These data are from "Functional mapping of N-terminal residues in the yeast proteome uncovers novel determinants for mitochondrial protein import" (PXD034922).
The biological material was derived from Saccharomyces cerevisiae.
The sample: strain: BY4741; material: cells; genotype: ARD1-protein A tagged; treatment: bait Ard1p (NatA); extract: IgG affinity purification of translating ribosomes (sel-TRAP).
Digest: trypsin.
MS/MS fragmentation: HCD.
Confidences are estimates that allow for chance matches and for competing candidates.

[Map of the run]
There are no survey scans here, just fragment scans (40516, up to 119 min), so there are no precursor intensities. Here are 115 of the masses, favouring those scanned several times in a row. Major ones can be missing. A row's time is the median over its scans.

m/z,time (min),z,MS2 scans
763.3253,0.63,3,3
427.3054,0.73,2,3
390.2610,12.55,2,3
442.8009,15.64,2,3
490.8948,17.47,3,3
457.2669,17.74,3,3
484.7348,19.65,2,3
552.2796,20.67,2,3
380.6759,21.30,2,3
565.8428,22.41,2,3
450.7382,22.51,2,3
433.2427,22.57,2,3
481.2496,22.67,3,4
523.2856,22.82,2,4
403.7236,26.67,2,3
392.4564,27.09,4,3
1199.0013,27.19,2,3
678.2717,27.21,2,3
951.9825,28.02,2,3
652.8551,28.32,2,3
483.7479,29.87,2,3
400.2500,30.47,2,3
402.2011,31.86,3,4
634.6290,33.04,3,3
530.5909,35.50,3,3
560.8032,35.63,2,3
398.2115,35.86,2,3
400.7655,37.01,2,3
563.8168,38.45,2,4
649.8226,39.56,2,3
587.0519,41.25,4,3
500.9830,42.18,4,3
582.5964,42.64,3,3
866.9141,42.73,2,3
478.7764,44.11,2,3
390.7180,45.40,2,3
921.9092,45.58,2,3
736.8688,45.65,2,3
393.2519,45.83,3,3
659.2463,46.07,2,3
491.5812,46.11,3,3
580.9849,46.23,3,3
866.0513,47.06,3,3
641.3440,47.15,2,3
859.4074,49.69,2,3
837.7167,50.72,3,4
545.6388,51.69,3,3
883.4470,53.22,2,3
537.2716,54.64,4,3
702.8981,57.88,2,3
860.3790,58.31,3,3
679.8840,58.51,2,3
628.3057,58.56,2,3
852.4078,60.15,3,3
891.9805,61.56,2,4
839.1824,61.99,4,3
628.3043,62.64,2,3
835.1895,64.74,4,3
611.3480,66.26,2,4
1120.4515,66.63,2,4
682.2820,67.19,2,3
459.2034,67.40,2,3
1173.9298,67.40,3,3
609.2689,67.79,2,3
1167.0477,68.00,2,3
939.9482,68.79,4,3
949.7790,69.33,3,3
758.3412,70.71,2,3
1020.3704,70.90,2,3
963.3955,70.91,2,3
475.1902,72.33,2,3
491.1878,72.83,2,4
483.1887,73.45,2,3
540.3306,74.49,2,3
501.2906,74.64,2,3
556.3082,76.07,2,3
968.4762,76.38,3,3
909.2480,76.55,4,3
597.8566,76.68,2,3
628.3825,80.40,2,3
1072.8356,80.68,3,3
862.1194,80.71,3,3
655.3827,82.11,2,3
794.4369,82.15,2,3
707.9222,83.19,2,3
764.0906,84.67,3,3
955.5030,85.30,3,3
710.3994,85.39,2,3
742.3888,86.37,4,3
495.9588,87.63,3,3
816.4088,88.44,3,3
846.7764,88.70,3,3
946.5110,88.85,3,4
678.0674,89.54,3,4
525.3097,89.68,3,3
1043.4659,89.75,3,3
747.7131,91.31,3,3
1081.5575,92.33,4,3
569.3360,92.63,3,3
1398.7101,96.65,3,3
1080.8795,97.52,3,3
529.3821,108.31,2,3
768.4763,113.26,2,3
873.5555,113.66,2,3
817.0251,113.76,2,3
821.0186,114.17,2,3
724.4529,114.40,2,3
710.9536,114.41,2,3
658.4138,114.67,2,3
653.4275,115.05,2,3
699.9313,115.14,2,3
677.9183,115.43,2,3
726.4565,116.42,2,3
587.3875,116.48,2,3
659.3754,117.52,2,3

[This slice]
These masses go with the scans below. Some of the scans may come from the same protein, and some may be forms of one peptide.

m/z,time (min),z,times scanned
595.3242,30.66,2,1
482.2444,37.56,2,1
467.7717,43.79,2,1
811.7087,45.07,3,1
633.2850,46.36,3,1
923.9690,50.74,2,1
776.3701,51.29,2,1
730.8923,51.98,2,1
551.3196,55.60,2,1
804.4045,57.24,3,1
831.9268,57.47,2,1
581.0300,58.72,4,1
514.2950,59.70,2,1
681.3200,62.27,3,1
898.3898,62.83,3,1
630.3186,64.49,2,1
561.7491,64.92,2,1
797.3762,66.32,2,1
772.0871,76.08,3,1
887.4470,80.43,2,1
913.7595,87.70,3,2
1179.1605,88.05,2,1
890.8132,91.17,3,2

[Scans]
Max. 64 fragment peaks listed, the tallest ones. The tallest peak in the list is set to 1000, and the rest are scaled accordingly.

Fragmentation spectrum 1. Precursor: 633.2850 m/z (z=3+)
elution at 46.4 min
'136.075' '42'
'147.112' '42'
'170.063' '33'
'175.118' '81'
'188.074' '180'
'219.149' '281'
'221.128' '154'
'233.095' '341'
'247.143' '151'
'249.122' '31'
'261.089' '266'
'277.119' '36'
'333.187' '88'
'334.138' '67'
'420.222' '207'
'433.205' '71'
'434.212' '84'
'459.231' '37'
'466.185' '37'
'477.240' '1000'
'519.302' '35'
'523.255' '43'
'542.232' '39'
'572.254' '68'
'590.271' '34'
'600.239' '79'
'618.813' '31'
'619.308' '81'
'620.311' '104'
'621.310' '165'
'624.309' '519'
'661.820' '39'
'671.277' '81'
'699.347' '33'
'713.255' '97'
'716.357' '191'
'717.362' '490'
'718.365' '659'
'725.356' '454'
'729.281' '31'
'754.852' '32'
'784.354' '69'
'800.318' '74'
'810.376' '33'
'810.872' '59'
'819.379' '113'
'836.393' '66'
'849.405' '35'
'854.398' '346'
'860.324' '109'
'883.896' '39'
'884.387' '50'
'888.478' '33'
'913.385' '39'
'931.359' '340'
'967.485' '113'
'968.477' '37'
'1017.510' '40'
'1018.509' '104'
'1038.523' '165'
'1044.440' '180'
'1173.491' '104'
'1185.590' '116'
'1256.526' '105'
Candidate sequences:
1. MEEGEHFAIETFGSTGR 99%
Protein: Methionine aminopeptidase 2 (MAP2, P38174)
Peak annotations: y5 477.240 | y6 624.309 | y7 725.356 | y8 854.398 | a2 233.095 | b8 931.359 | b2 261.089 | y4 420.222 | b9 1044.440 | y10 1038.523 | internal-TF-CO 221.128 | y11 1185.590 | y15^2+ 819.379 | y9 967.485 | b7 860.324 | b11-H2O 1256.526 | b10 1173.491 | b6 713.255 | y3 333.187 | y1 175.118 | y8-H2O 836.393 | y15-NH3^2+ 810.872 | y16^2+ 883.896 | y12^2+ 661.820 | y5-H2O 459.231 | b8^2+ 466.185 | y15-H2O^2+ 810.376 | y14^2+ 754.852 | internal-TF 249.122

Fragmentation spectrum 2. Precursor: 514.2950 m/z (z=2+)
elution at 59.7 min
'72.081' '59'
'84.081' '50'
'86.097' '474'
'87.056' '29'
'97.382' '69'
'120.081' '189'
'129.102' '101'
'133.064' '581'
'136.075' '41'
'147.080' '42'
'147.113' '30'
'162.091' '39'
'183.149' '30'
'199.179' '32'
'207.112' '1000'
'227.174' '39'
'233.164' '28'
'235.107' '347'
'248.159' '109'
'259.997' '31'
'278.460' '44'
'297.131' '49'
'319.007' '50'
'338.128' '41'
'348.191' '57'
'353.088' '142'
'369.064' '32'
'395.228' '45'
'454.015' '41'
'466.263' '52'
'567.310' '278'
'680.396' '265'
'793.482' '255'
Candidate sequences:
1. SFLLTAFTK 99%
Protein: Protein SST2 (SST2, P11972)
Peak annotations: a2 207.112 | imm. L/I 86.097 | b2 235.107 | y5 567.310 | y6 680.396 | y7 793.482 | imm. F 120.081 | y2 248.159 | y1-H2O 129.102 | b3 348.191 | y4 466.263 | imm. K-NH3 84.081 | y3 395.228 | internal-LL 227.174 | internal-LL-CO 199.179 | y1 147.113

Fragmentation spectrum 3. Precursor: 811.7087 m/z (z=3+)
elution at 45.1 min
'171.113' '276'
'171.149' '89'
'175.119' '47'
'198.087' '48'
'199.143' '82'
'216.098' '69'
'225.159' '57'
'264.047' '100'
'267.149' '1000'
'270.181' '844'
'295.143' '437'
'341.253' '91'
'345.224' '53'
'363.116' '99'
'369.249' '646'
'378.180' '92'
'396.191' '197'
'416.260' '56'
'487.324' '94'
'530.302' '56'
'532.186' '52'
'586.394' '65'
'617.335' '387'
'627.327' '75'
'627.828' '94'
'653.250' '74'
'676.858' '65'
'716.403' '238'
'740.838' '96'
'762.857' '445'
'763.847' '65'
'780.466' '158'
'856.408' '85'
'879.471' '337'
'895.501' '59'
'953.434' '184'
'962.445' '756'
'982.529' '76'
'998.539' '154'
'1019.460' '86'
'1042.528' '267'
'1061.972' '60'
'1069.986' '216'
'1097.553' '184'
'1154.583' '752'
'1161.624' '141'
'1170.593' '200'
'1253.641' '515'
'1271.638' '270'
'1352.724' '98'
Candidate sequences:
1. FFTNPDSESHTQYYVSNAGIR 99%
Protein: Protein SST2 (SST2, P11972)
Peak annotations: a2 267.149 | y17^2+ 962.445 | b2 295.143 | y6 617.335 | y8 879.471 | internal-GI 171.113 | y11 1271.638 | y9 1042.528 | y7 716.403 | y19^2+ 1069.986 | y10 1170.593 | b3 396.191 | y17-H2O^2+ 953.434 | b3-H2O 378.180 | y18^2+ 1019.460 | y15^2+ 856.408 | internal-PDSESH 653.250 | internal-TN 216.098 | y4 416.260 | y5 530.302 | y3 345.224 | internal-TN-H2O 198.087 | y1 175.119

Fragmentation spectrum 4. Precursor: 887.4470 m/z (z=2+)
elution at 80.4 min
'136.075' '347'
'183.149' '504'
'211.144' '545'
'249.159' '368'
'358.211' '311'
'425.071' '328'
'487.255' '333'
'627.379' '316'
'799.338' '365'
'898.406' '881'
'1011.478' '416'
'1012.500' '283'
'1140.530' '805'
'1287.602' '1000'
Candidate sequences:
1. LYPLFEIVSNEMYR 90%
Protein: Protein SST2 (SST2, P11972)
Peak annotations: y10 1287.602 | y7 898.406 | y9 1140.530 | internal-PL 211.144 | internal-PL-CO 183.149 | a2 249.159 | y6 799.338 | imm. Y 136.075 | internal-PLFE 487.255 | internal-PLF 358.211

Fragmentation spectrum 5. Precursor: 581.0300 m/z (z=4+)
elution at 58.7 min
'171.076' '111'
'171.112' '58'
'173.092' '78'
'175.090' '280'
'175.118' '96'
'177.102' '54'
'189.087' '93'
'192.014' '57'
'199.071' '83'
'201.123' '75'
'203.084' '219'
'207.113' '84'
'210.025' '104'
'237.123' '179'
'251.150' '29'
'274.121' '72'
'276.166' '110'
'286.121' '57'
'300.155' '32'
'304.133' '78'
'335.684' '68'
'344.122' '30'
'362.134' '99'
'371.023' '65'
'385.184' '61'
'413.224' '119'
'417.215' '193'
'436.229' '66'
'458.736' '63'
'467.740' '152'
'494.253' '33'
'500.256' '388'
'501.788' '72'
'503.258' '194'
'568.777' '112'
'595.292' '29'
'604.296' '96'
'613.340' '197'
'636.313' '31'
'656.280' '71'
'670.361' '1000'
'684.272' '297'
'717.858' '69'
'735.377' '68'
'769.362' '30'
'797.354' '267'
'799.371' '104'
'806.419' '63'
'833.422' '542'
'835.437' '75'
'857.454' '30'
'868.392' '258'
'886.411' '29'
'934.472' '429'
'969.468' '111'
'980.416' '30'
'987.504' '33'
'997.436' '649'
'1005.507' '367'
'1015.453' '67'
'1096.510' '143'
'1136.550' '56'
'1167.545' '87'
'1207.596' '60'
Candidate sequences:
1. ESYANHLAEVAMATYGLSHTR 99%
Protein: Pleiotropic ABC efflux transporter of multiple drugs (PDR5, P33302)
Peak annotations: y6 670.361 | b9-H2O 997.436 | y7 833.422 | y8 934.472 | y4 500.256 | y9 1005.507 | b6-H2O 684.272 | internal-AM-CO 175.090 | b7-H2O 797.354 | b8-H2O 868.392 | internal-AM 203.084 | y5 613.340 | y9^2+ 503.258 | y7^2+ 417.215 | y8^2+ 467.740 | y3 413.224 | y10^2+ 568.777 | y2 276.166 | b3-H2O 362.134 | y11^2+ 604.296 | y1 175.118 | a2 189.087 | b11-H2O 1167.545 | y3^2+ 207.113 | b2-H2O 199.071 | internal-MAT 304.133 | internal-AT 173.092 | internal-LS 201.123 | internal-AMA 274.121 | y6^2+ 335.684 | b9 1015.453 | internal-ANHL 436.229 | y8-H2O^2+ 458.736 | y11 1207.596 | internal-VA 171.112 | internal-MAT-H2O 286.121 | y10 1136.550 | y9-H2O^2+ 494.253 | y9-H2O 987.504 | internal-AEV 300.155 | y11-H2O^2+ 595.292 | b8 886.411 | internal-HL 251.150

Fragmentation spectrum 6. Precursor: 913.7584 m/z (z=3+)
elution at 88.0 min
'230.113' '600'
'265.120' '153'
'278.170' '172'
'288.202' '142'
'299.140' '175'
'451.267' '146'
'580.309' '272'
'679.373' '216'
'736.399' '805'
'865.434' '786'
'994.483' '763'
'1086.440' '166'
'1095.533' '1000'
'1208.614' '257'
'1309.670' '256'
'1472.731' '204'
Candidate sequences:
1. TQFSWQYYYYTLTEEGVEYLR 99%
Protein: Small ribosomal subunit protein eS10A (RPS10A, Q08745) (or a close relative)
Peak annotations: y9 1095.533 | y6 736.399 | y7 865.434 | y8 994.483 | b2 230.113 | y4 580.309 | y10 1208.614 | y11 1309.670 | y5 679.373 | y12 1472.731 | internal-YT 265.120 | y3 451.267 | y2 288.202

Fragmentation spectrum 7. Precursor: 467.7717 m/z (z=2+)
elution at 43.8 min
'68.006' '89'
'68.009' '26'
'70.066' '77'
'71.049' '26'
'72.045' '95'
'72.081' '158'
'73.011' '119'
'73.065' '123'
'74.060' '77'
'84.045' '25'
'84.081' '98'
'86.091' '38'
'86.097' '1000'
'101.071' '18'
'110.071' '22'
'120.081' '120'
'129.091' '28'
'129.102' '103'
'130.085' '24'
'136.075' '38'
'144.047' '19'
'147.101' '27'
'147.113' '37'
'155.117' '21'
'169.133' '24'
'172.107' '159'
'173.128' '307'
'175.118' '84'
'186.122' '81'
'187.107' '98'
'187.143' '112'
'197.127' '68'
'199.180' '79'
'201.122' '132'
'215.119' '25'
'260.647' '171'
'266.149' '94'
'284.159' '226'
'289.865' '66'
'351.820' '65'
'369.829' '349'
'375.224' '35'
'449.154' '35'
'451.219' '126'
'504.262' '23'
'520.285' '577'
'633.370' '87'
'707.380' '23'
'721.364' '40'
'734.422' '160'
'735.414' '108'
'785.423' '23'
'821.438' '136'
Candidate sequences:
1. LSTLPFTR 99%
Protein: Putative methyltransferase YMR310C (YMR310C, Q04867)
Peak annotations: imm. L/I 86.097 | y4 520.285 | a2 173.128 | b3-H2O 284.159 | y4^2+ 260.647 | y6 734.422 | b2 201.122 | imm. F 120.081 | y5 633.370 | y1 175.118 | imm. P 70.066 | imm. T 74.060

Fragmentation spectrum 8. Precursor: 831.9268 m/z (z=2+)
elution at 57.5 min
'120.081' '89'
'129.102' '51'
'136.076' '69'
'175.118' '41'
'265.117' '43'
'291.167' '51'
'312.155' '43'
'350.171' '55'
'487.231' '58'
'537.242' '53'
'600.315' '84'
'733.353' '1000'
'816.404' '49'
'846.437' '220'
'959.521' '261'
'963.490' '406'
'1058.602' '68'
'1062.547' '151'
Candidate sequences:
1. GLSSDGSVIIPVDMSGK at M+1 90%
Protein: Cleavage factor two protein 2 (CFT2, Q12102)
Peak annotations: y7 733.353 | y9 959.521 | y8 846.437 | y10 1058.602 | y5 537.242 | y3 291.167 | y1-H2O 129.102 | b9 816.404 | internal-PVD 312.155

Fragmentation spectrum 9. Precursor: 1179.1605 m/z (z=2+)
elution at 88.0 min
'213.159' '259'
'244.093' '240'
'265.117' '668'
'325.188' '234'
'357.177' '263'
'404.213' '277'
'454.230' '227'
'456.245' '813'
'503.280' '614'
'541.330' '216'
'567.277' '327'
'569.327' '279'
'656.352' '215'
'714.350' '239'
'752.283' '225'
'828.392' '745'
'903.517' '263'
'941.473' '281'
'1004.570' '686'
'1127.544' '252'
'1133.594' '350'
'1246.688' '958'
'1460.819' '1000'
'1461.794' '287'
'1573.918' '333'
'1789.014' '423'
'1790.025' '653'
Candidate sequences:
1. IVQDISQLTLLETSSLINELK 99%
Protein: Large ribosomal subunit protein bL12m (MNP1, P53163)
Peak annotations: y13 1460.819 | y11 1246.688 | b4 456.245 | y9 1004.570 | y16 isotope 1790.025 | y4 503.280 | y16 1789.014 | y10 1133.594 | y14 1573.918 | b5 569.327 | internal-QDI 357.177 | y8 903.517 | b2 213.159 | internal-QD 244.093 | a5 541.330 | b6 656.352

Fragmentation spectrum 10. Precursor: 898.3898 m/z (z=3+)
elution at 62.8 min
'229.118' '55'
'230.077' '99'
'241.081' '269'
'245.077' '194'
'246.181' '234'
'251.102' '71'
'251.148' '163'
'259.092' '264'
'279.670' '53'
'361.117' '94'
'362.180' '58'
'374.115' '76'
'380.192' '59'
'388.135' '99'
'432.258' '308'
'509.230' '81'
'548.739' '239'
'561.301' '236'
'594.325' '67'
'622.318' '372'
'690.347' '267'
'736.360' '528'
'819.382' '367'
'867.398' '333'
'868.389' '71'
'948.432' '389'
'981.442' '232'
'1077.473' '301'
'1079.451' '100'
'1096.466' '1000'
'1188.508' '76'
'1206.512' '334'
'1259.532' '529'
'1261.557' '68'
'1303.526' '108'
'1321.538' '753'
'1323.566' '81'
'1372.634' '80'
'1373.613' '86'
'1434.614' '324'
Candidate sequences:
1. HLEELNMNDYLDEEEEEEWVK 99%
Protein: Something about silencing protein 10 (SAS10, Q12136)
Peak annotations: b9 1096.466 | y10 1321.538 | b10 1259.532 | b6 736.360 | y7 948.432 | b5 622.318 | y6 819.382 | y9 1206.512 | b7 867.398 | y11 1434.614 | y3 432.258 | y8 1077.473 | internal-EE-H2O 241.081 | y5 690.347 | internal-EE 259.092 | b9^2+ 548.739 | y4 561.301 | y2 246.181 | b8 981.442 | internal-DE 245.077 | b2 251.148 | y10-H2O 1303.526 | b9-NH3 1079.451 | internal-ND 230.077 | internal-EEE 388.135 | internal-MND 361.117 | b4 509.230 | b11 1372.634 | internal-DEE 374.115 | y9-H2O 1188.508 | a5 594.325 | b3 380.192 | b3-H2O 362.180 | internal-LD 229.118

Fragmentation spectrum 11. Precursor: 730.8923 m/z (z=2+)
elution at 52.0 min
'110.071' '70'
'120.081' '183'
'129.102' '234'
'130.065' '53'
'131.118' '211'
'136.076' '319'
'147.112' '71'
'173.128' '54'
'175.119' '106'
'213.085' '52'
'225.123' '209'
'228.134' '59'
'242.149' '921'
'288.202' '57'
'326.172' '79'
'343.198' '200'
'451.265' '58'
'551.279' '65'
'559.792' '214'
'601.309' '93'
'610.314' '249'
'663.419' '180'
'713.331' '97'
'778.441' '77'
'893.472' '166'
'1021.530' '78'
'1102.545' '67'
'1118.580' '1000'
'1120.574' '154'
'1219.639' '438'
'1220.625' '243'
Candidate sequences:
1. LQTPQDDVLYLR 99%
Protein: Serine/threonine-protein kinase Haspin homolog ALK1 (ALK1, P43633)
Peak annotations: y9 1118.580 | b2 242.149 | y10 1219.639 | imm. Y 136.076 | y10^2+ 610.314 | y9^2+ 559.792 | b2-NH3 225.123 | b3 343.198 | y5 663.419 | y7 893.472 | y1 175.119 | y10-H2O^2+ 601.309 | b3-NH3 326.172 | y8 1021.530 | y6 778.441 | b5-NH3 551.279 | y3 451.265 | y2 288.202

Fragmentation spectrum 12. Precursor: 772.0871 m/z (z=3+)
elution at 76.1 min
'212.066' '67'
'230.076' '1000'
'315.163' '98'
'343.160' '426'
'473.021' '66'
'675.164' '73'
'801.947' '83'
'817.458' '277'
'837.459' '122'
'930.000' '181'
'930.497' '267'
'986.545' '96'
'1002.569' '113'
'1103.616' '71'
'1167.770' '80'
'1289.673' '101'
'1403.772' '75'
Candidate sequences:
1. DNILNAASILDATGKPLSTLMR 90%
Protein: Cleavage factor two protein 2 (CFT2, Q12102)
Peak annotations: b2 230.076 | b3 343.160 | y7 817.458 | y18^2+ isotope 930.497 | y18^2+ 930.000 | y16^2+ 837.459 | y9 1002.569 | y12 1289.673 | a3 315.163 | y19^2+ 986.545 | y15^2+ 801.947 | y10 1103.616 | b2-H2O 212.066

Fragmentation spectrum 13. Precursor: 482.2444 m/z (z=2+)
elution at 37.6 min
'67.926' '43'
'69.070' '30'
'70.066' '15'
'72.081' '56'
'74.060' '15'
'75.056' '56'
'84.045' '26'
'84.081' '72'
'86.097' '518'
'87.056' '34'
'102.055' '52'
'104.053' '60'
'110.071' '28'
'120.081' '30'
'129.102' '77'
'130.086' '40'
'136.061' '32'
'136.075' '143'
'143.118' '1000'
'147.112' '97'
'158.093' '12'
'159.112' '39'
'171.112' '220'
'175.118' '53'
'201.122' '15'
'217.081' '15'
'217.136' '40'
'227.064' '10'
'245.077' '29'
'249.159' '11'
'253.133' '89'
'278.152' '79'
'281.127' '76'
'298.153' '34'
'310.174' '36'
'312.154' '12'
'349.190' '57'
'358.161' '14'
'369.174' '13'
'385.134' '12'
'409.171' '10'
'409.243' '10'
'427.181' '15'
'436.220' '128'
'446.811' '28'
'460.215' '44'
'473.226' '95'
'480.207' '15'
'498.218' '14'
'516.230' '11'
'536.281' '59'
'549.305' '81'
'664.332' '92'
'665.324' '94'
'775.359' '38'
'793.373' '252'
Candidate sequences:
1. GIEDISAMK 99%
Protein: Ribosomal RNA-processing protein 7 (RRP7, P25368)
Peak annotations: a2 143.118 | imm. L/I 86.097 | y7 793.373 | b2 171.112 | y4 436.220 | y1 147.112 | y6 664.332 | y5 549.305 | y2 278.152 | y1-H2O 129.102 | imm. K-NH3 84.081 | imm. M 104.053 | y3 349.190 | imm. E 102.055 | y1-NH3 130.086 | y7-H2O 775.359 | internal-ED 245.077 | imm. E-H2O 84.045 | internal-IS 201.122 | internal-ED-CO 217.081 | internal-IED 358.161 | internal-ED-H2O 227.064

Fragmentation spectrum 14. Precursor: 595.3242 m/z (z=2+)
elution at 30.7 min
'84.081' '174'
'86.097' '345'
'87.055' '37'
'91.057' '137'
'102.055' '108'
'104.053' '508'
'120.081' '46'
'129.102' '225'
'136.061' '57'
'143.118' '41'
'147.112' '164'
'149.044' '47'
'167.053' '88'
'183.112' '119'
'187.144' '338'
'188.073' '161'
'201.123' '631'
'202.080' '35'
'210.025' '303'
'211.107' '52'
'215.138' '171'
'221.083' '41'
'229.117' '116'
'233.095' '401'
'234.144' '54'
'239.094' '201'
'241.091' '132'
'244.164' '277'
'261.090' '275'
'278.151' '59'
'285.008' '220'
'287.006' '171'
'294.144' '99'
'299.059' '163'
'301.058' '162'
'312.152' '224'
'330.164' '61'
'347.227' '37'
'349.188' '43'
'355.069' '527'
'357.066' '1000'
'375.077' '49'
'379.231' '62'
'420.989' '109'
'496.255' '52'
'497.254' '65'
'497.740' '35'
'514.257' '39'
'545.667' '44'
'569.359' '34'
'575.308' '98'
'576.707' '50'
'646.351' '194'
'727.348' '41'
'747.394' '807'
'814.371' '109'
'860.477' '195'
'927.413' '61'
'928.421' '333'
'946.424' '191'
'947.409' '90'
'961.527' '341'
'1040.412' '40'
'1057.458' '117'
Candidate sequences:
1. EVTITANNLSK 99%
Protein: Transcription elongation factor SPT5 (SPT5, P27692)
Peak annotations: y7 747.394 | a2 201.123 | imm. L/I 86.097 | y9 961.527 | y1-H2O 129.102 | b3-H2O 312.152 | y8 860.477 | y6 646.351 | imm. K-NH3 84.081 | y1 147.112 | b2 229.117 | a1 102.055 | y5 575.308 | b3 330.164 | y2 234.144 | b2-H2O 211.107 | imm. N 87.055 | y3 347.227

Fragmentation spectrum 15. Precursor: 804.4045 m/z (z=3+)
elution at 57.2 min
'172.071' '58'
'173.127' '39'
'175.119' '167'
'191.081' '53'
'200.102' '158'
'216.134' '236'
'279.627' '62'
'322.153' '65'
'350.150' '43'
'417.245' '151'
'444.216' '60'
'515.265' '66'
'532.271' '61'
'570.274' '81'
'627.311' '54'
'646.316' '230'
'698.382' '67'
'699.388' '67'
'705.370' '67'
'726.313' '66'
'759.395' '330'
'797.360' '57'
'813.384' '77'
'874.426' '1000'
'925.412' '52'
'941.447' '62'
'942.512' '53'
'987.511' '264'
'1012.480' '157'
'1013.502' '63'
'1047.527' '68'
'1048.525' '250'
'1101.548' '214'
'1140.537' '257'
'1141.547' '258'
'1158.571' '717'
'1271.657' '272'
Candidate sequences:
1. SKPEQGWQAQIGNIDINDLER 99%
Protein: Protein SST2 (SST2, P11972)
Peak annotations: y7 874.426 | y10 1158.571 | y6 759.395 | y11 1271.657 | y8 987.511 | y10-NH3 1141.547 | b10 1140.537 | b2 216.134 | y5 646.316 | y9 1101.548 | y1 175.119 | internal-QA 200.102 | b9 1012.480 | y3 417.245 | b7 813.384 | b8 941.447 | y4 532.271 | internal-GN 172.071 | b6 627.311

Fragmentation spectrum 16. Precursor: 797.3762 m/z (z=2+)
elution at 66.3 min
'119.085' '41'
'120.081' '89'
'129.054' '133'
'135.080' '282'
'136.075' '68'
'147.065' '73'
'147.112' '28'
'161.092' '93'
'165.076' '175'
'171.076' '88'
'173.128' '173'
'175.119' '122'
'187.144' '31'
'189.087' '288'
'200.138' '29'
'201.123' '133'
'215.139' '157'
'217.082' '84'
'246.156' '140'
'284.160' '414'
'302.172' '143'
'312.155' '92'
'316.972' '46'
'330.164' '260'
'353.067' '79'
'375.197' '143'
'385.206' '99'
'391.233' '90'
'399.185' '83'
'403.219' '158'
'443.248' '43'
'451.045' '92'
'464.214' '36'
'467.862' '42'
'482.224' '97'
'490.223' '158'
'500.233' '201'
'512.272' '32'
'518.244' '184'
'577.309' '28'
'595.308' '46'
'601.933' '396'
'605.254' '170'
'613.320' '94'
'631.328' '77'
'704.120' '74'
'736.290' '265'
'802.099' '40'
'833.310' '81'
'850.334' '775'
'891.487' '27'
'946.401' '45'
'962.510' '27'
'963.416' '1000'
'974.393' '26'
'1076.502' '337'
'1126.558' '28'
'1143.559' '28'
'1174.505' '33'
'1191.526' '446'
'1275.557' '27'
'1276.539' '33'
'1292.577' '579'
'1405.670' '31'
Candidate sequences:
1. TSITDILNMDDEAR 99%
Protein: Something about silencing protein 10 (SAS10, Q12136)
Peak annotations: y8 963.416 | y7 850.334 | y11 1292.577 | y10 1191.526 | b3-H2O 284.160 | y9 1076.502 | b2 189.087 | y6 736.290 | internal-ITD 330.164 | b5-H2O 500.233 | b5 518.244 | internal-SI-CO 173.128 | y5 605.254 | y4 490.223 | b4 403.219 | internal-IT 215.139 | y3 375.197 | b3 302.172 | y2 246.156 | internal-SI 201.123 | y1 175.119 | b4-H2O 385.206 | b6-H2O 613.320 | a2 161.092 | internal-ITD-H2O 312.155 | b2-H2O 171.076 | internal-TD 217.082 | y7-NH3 833.310 | b6 631.328 | y8-NH3 946.401 | internal-ITDI 443.248 | y10-NH3 1174.505 | internal-IT-CO 187.144 | y12 1405.670 | y11-NH3 1275.557

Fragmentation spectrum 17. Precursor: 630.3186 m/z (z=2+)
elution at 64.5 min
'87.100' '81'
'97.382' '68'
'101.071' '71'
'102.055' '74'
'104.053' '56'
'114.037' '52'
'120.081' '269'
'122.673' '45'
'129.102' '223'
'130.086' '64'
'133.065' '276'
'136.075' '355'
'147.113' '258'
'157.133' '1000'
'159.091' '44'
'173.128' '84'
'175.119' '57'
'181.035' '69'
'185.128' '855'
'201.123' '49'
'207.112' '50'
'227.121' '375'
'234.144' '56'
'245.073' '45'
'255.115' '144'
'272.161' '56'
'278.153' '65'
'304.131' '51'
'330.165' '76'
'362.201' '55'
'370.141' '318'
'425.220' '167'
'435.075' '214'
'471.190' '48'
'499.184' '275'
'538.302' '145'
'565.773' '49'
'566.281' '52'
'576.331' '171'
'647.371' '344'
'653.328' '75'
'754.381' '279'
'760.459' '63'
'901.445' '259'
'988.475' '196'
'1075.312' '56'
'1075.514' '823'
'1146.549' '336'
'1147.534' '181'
Candidate sequences:
1. IASSFTDLFMK 99%
Protein: Putative methyltransferase YMR310C (YMR310C, Q04867)
Peak annotations: a2 157.133 | b2 185.128 | y9 1075.514 | y10 1146.549 | y6 754.381 | imm. F 120.081 | y7 901.445 | y1 147.113 | y1-H2O 129.102 | y8 988.475 | y3 425.220 | y4 538.302 | internal-TDL 330.165 | y5 653.328 | y2 278.153 | y1-NH3 130.086 | imm. M 104.053 | b3 272.161

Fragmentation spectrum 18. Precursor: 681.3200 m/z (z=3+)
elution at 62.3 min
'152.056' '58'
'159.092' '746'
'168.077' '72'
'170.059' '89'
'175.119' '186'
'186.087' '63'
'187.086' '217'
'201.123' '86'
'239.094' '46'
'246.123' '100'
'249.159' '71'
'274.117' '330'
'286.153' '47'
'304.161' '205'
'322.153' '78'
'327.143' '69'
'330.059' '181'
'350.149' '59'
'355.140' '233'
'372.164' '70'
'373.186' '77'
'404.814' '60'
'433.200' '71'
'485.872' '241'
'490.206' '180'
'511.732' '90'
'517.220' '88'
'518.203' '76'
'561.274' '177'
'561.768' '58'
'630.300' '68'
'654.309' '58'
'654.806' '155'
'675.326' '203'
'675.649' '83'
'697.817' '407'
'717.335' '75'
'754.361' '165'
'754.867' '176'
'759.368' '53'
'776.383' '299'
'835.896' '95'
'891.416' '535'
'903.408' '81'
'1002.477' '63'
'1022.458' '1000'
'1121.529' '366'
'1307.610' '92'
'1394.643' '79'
Candidate sequences:
1. QGWYLSWVMDTNKEER 99%
Protein: Eukaryotic peptide chain release factor GTP-binding subunit (SUP35, P05453)
Peak annotations: y8 1022.458 | imm. W 159.092 | y7 891.416 | y11^2+ 697.817 | y9 1121.529 | internal-SW 274.117 | y6 776.383 | b3-NH3 355.140 | y2 304.161 | precursor-H2O^3+ 675.326 | y1 175.119 | y9^2+ 561.274 | y12^2+ isotope 754.867 | y12^2+ 754.361 | internal-SW-CO 246.123 | y13^2+ 835.896 | y10 1307.610 | y8^2+ 511.732 | b4-H2O 517.220 | internal-LS 201.123 | precursor-NH3^3+ 675.649 | b7-H2O 903.408 | y11 1394.643 | internal-WY-CO 322.153 | internal-SWV 373.186 | b4-NH3 518.203 | b6-H2O 717.335 | b2-H2O 168.077 | y3 433.200 | b3 372.164 | b5-H2O 630.300 | b2 186.087 | b8-H2O 1002.477 | internal-WY 350.149 | y10^2+ 654.309 | y6-NH3 759.368 | y2-H2O 286.153

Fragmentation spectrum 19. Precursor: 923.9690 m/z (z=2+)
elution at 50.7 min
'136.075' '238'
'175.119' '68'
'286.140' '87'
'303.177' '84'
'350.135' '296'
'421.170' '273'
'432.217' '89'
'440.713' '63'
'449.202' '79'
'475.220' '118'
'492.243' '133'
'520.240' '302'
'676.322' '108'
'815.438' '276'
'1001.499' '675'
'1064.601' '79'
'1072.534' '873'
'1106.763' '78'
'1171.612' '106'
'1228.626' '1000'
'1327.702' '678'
Candidate sequences:
1. YADAVVGVAGEGLNVEQR 99%
Protein: Pleiotropic ABC efflux transporter of multiple drugs (PDR5, P33302)
Peak annotations: y12 1228.626 | y10 1072.534 | y13 1327.702 | y9 1001.499 | b5 520.240 | b3 350.135 | y7 815.438 | b4 421.170 | imm. Y 136.075 | y9-H2O^2+ 492.243 | b7 676.322 | y11 1171.612 | y3 432.217 | internal-DAV 286.140 | y2 303.177 | y1 175.119

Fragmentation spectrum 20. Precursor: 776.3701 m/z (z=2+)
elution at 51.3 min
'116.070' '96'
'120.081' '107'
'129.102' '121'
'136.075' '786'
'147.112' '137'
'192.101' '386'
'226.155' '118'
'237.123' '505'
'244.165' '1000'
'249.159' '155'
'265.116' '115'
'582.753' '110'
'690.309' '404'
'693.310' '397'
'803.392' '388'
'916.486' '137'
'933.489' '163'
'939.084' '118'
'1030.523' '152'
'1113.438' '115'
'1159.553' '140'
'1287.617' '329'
Candidate sequences:
1. YTGAENLLAMEDPK 99%
Protein: Methionine aminopeptidase 2 (MAP2, P38174)
Peak annotations: y2 244.165 | imm. Y 136.075 | a2 237.123 | y6 690.309 | y7 803.392 | y12 1287.617 | y9 1030.523 | y10 1159.553 | y1 147.112 | y1-H2O 129.102 | y2-H2O 226.155 | b2 265.116

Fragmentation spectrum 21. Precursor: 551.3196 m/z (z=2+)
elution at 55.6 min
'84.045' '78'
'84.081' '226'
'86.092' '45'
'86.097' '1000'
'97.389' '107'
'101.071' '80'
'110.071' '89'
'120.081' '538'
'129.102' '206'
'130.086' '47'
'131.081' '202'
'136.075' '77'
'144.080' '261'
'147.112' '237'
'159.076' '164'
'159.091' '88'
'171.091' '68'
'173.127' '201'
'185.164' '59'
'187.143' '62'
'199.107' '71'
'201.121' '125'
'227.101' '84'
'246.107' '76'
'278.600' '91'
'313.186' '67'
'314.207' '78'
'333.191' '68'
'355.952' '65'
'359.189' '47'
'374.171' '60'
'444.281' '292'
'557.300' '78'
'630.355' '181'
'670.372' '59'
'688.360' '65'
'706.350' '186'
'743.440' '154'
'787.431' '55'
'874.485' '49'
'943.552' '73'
Candidate sequences:
1. SASIIWPSLK 99%
Protein: Cleavage factor two protein 2 (CFT2, Q12102)
Peak annotations: imm. L/I 86.097 | y4 444.281 | y1 147.112 | imm. K-NH3 84.081 | y1-H2O 129.102 | a2 131.081 | internal-SI-CO 173.127 | y5 630.355 | b2 159.076 | y6 743.440 | internal-SI 201.121 | imm. W 159.091 | internal-SII 314.207 | b3 246.107 | y8 943.552 | y1-NH3 130.086 | b4 359.189

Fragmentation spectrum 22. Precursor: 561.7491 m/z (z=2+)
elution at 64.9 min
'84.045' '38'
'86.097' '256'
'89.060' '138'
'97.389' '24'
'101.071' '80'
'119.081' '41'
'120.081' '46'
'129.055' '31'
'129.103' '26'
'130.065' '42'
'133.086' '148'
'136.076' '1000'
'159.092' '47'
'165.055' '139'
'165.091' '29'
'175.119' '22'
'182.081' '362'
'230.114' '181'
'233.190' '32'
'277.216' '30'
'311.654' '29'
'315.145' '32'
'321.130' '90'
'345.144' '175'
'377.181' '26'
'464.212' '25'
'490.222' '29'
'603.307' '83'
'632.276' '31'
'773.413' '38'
Candidate sequences:
1. TQFSWQYY 99%
Protein: Small ribosomal subunit protein eS10A (RPS10A, Q08745) (or a close relative)
Peak annotations: imm. Y 136.076 | y1 182.081 | b2 230.114 | y2 345.144 | imm. Q 101.071 | imm. W 159.092 | imm. F 120.081 | imm. Q-NH3 84.045 | internal-WQ 315.145 | b5-H2O 632.276 | b3 377.181 | b4 464.212

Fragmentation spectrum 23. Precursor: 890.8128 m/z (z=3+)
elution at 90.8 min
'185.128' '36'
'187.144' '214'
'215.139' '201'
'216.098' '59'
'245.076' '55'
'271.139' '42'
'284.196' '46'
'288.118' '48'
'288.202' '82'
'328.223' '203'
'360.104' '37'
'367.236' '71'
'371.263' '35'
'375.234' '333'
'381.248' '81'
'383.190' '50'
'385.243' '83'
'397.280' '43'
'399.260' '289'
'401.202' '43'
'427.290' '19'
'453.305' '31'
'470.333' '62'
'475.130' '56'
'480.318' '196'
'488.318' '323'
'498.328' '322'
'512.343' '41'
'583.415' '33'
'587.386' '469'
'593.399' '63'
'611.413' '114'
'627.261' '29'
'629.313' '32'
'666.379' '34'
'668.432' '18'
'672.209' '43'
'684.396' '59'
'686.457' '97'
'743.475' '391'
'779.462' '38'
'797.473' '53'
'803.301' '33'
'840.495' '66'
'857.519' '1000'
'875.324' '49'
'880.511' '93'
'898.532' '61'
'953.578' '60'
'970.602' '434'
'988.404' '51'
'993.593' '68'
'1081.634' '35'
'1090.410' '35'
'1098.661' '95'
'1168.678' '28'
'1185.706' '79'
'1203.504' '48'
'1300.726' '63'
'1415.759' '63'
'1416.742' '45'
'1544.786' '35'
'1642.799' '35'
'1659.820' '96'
Candidate sequences:
1. TLLAVIGETIDEDDSQINGVVLSIR 99%
Protein: Eukaryotic translation initiation factor 4E (CDC33, P07260)
Peak annotations: y8 857.519 | y5 587.386 | y9 970.602 | y7 743.475 | y3 375.234 | y4 488.318 | b5 498.328 | b4 399.260 | a2 187.144 | b3 328.223 | b2 215.139 | b5-H2O 480.318 | b6 611.413 | y6 686.457 | y15 1659.820 | y10 1098.661 | b9-H2O 880.511 | y2 288.202 | b4-H2O 381.248 | b10-H2O 993.593 | y8-NH3 840.495 | b6-H2O 593.399 | y13 1415.759 | y12 1300.726 | a5 470.333 | y9-NH3 953.578 | internal-SQ 216.098 | internal-DEDD 475.130 | internal-DE 245.076 | b8 797.473 | internal-GET 288.118 | internal-LAV 284.196 | internal-LLAV 397.280 | internal-IGET 401.202 | internal-NGV 271.139 | b8-H2O 779.462 | internal-DED 360.104 | internal-LA 185.128 | y14 1544.786 | y10-NH3 1081.634 | y15-NH3 1642.799 | a4 371.263 | a6 583.415 | b7 668.432

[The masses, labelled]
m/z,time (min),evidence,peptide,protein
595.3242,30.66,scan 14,EVTITANNLSK,SPT5
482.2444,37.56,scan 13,GIEDISAMK,RRP7
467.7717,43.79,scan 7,LSTLPFTR,YMR310C
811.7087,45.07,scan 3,FFTNPDSESHTQYYVSNAGIR,SST2
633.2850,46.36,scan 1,MEEGEHFAIETFGSTGR,MAP2
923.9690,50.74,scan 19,YADAVVGVAGEGLNVEQR,PDR5
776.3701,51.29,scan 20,YTGAENLLAMEDPK,MAP2
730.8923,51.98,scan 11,LQTPQDDVLYLR,ALK1
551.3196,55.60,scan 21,SASIIWPSLK,CFT2
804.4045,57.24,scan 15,SKPEQGWQAQIGNIDINDLER,SST2
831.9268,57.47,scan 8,GLSSDGSVIIPVDMSGK at M+1,CFT2
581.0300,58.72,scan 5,ESYANHLAEVAMATYGLSHTR,PDR5
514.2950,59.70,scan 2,SFLLTAFTK,SST2
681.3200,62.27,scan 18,QGWYLSWVMDTNKEER,SUP35
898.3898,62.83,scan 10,HLEELNMNDYLDEEEEEEWVK,SAS10
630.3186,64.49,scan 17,IASSFTDLFMK,YMR310C
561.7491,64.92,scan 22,TQFSWQYY,RPS10A (or a close relative)
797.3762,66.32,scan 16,TSITDILNMDDEAR,SAS10
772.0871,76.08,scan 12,DNILNAASILDATGKPLSTLMR,CFT2
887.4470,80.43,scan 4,LYPLFEIVSNEMYR,SST2
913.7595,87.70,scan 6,TQFSWQYYYYTLTEEGVEYLR,RPS10A (or a close relative)
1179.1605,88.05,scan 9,IVQDISQLTLLETSSLINELK,MNP1
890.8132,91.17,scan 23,TLLAVIGETIDEDDSQINGVVLSIR,CDC33

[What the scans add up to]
- Scans 1 and 20: 2 peptides of Methionine aminopeptidase 2 (MAP2, P38174). These scans cover residues 143-156 and 298-314 of its 421 residues.
- Scans 2, 3, 4 and 15: 4 peptides of Protein SST2 (SST2, P11972). These scans cover residues 53-61, 230-250, 258-278 and 656-669 of its 698 residues.
- Scans 5 and 19: 2 peptides of Pleiotropic ABC efflux transporter of multiple drugs (PDR5, P33302). These scans cover residues 277-297 and 998-1015 of its 1511 residues.
- Scans 6 and 22: 2 peptides of Small ribosomal subunit protein eS10A (RPS10A, Q08745). These scans cover residues 57-77 of its 105 residues. Each could also come from a close relative.
- Scans 7 and 17: 2 peptides of Putative methyltransferase YMR310C (YMR310C, Q04867). These scans cover residues 114-121 and 211-221 of its 317 residues.
- Scans 8, 12 and 21: 3 peptides of Cleavage factor two protein 2 (CFT2, Q12102). These scans cover residues 185-206, 237-253 and 668-677 of its 859 residues.
- Scans 10 and 16: 2 peptides of Something about silencing protein 10 (SAS10, Q12136). These scans cover residues 155-175 and 196-209 of its 610 residues.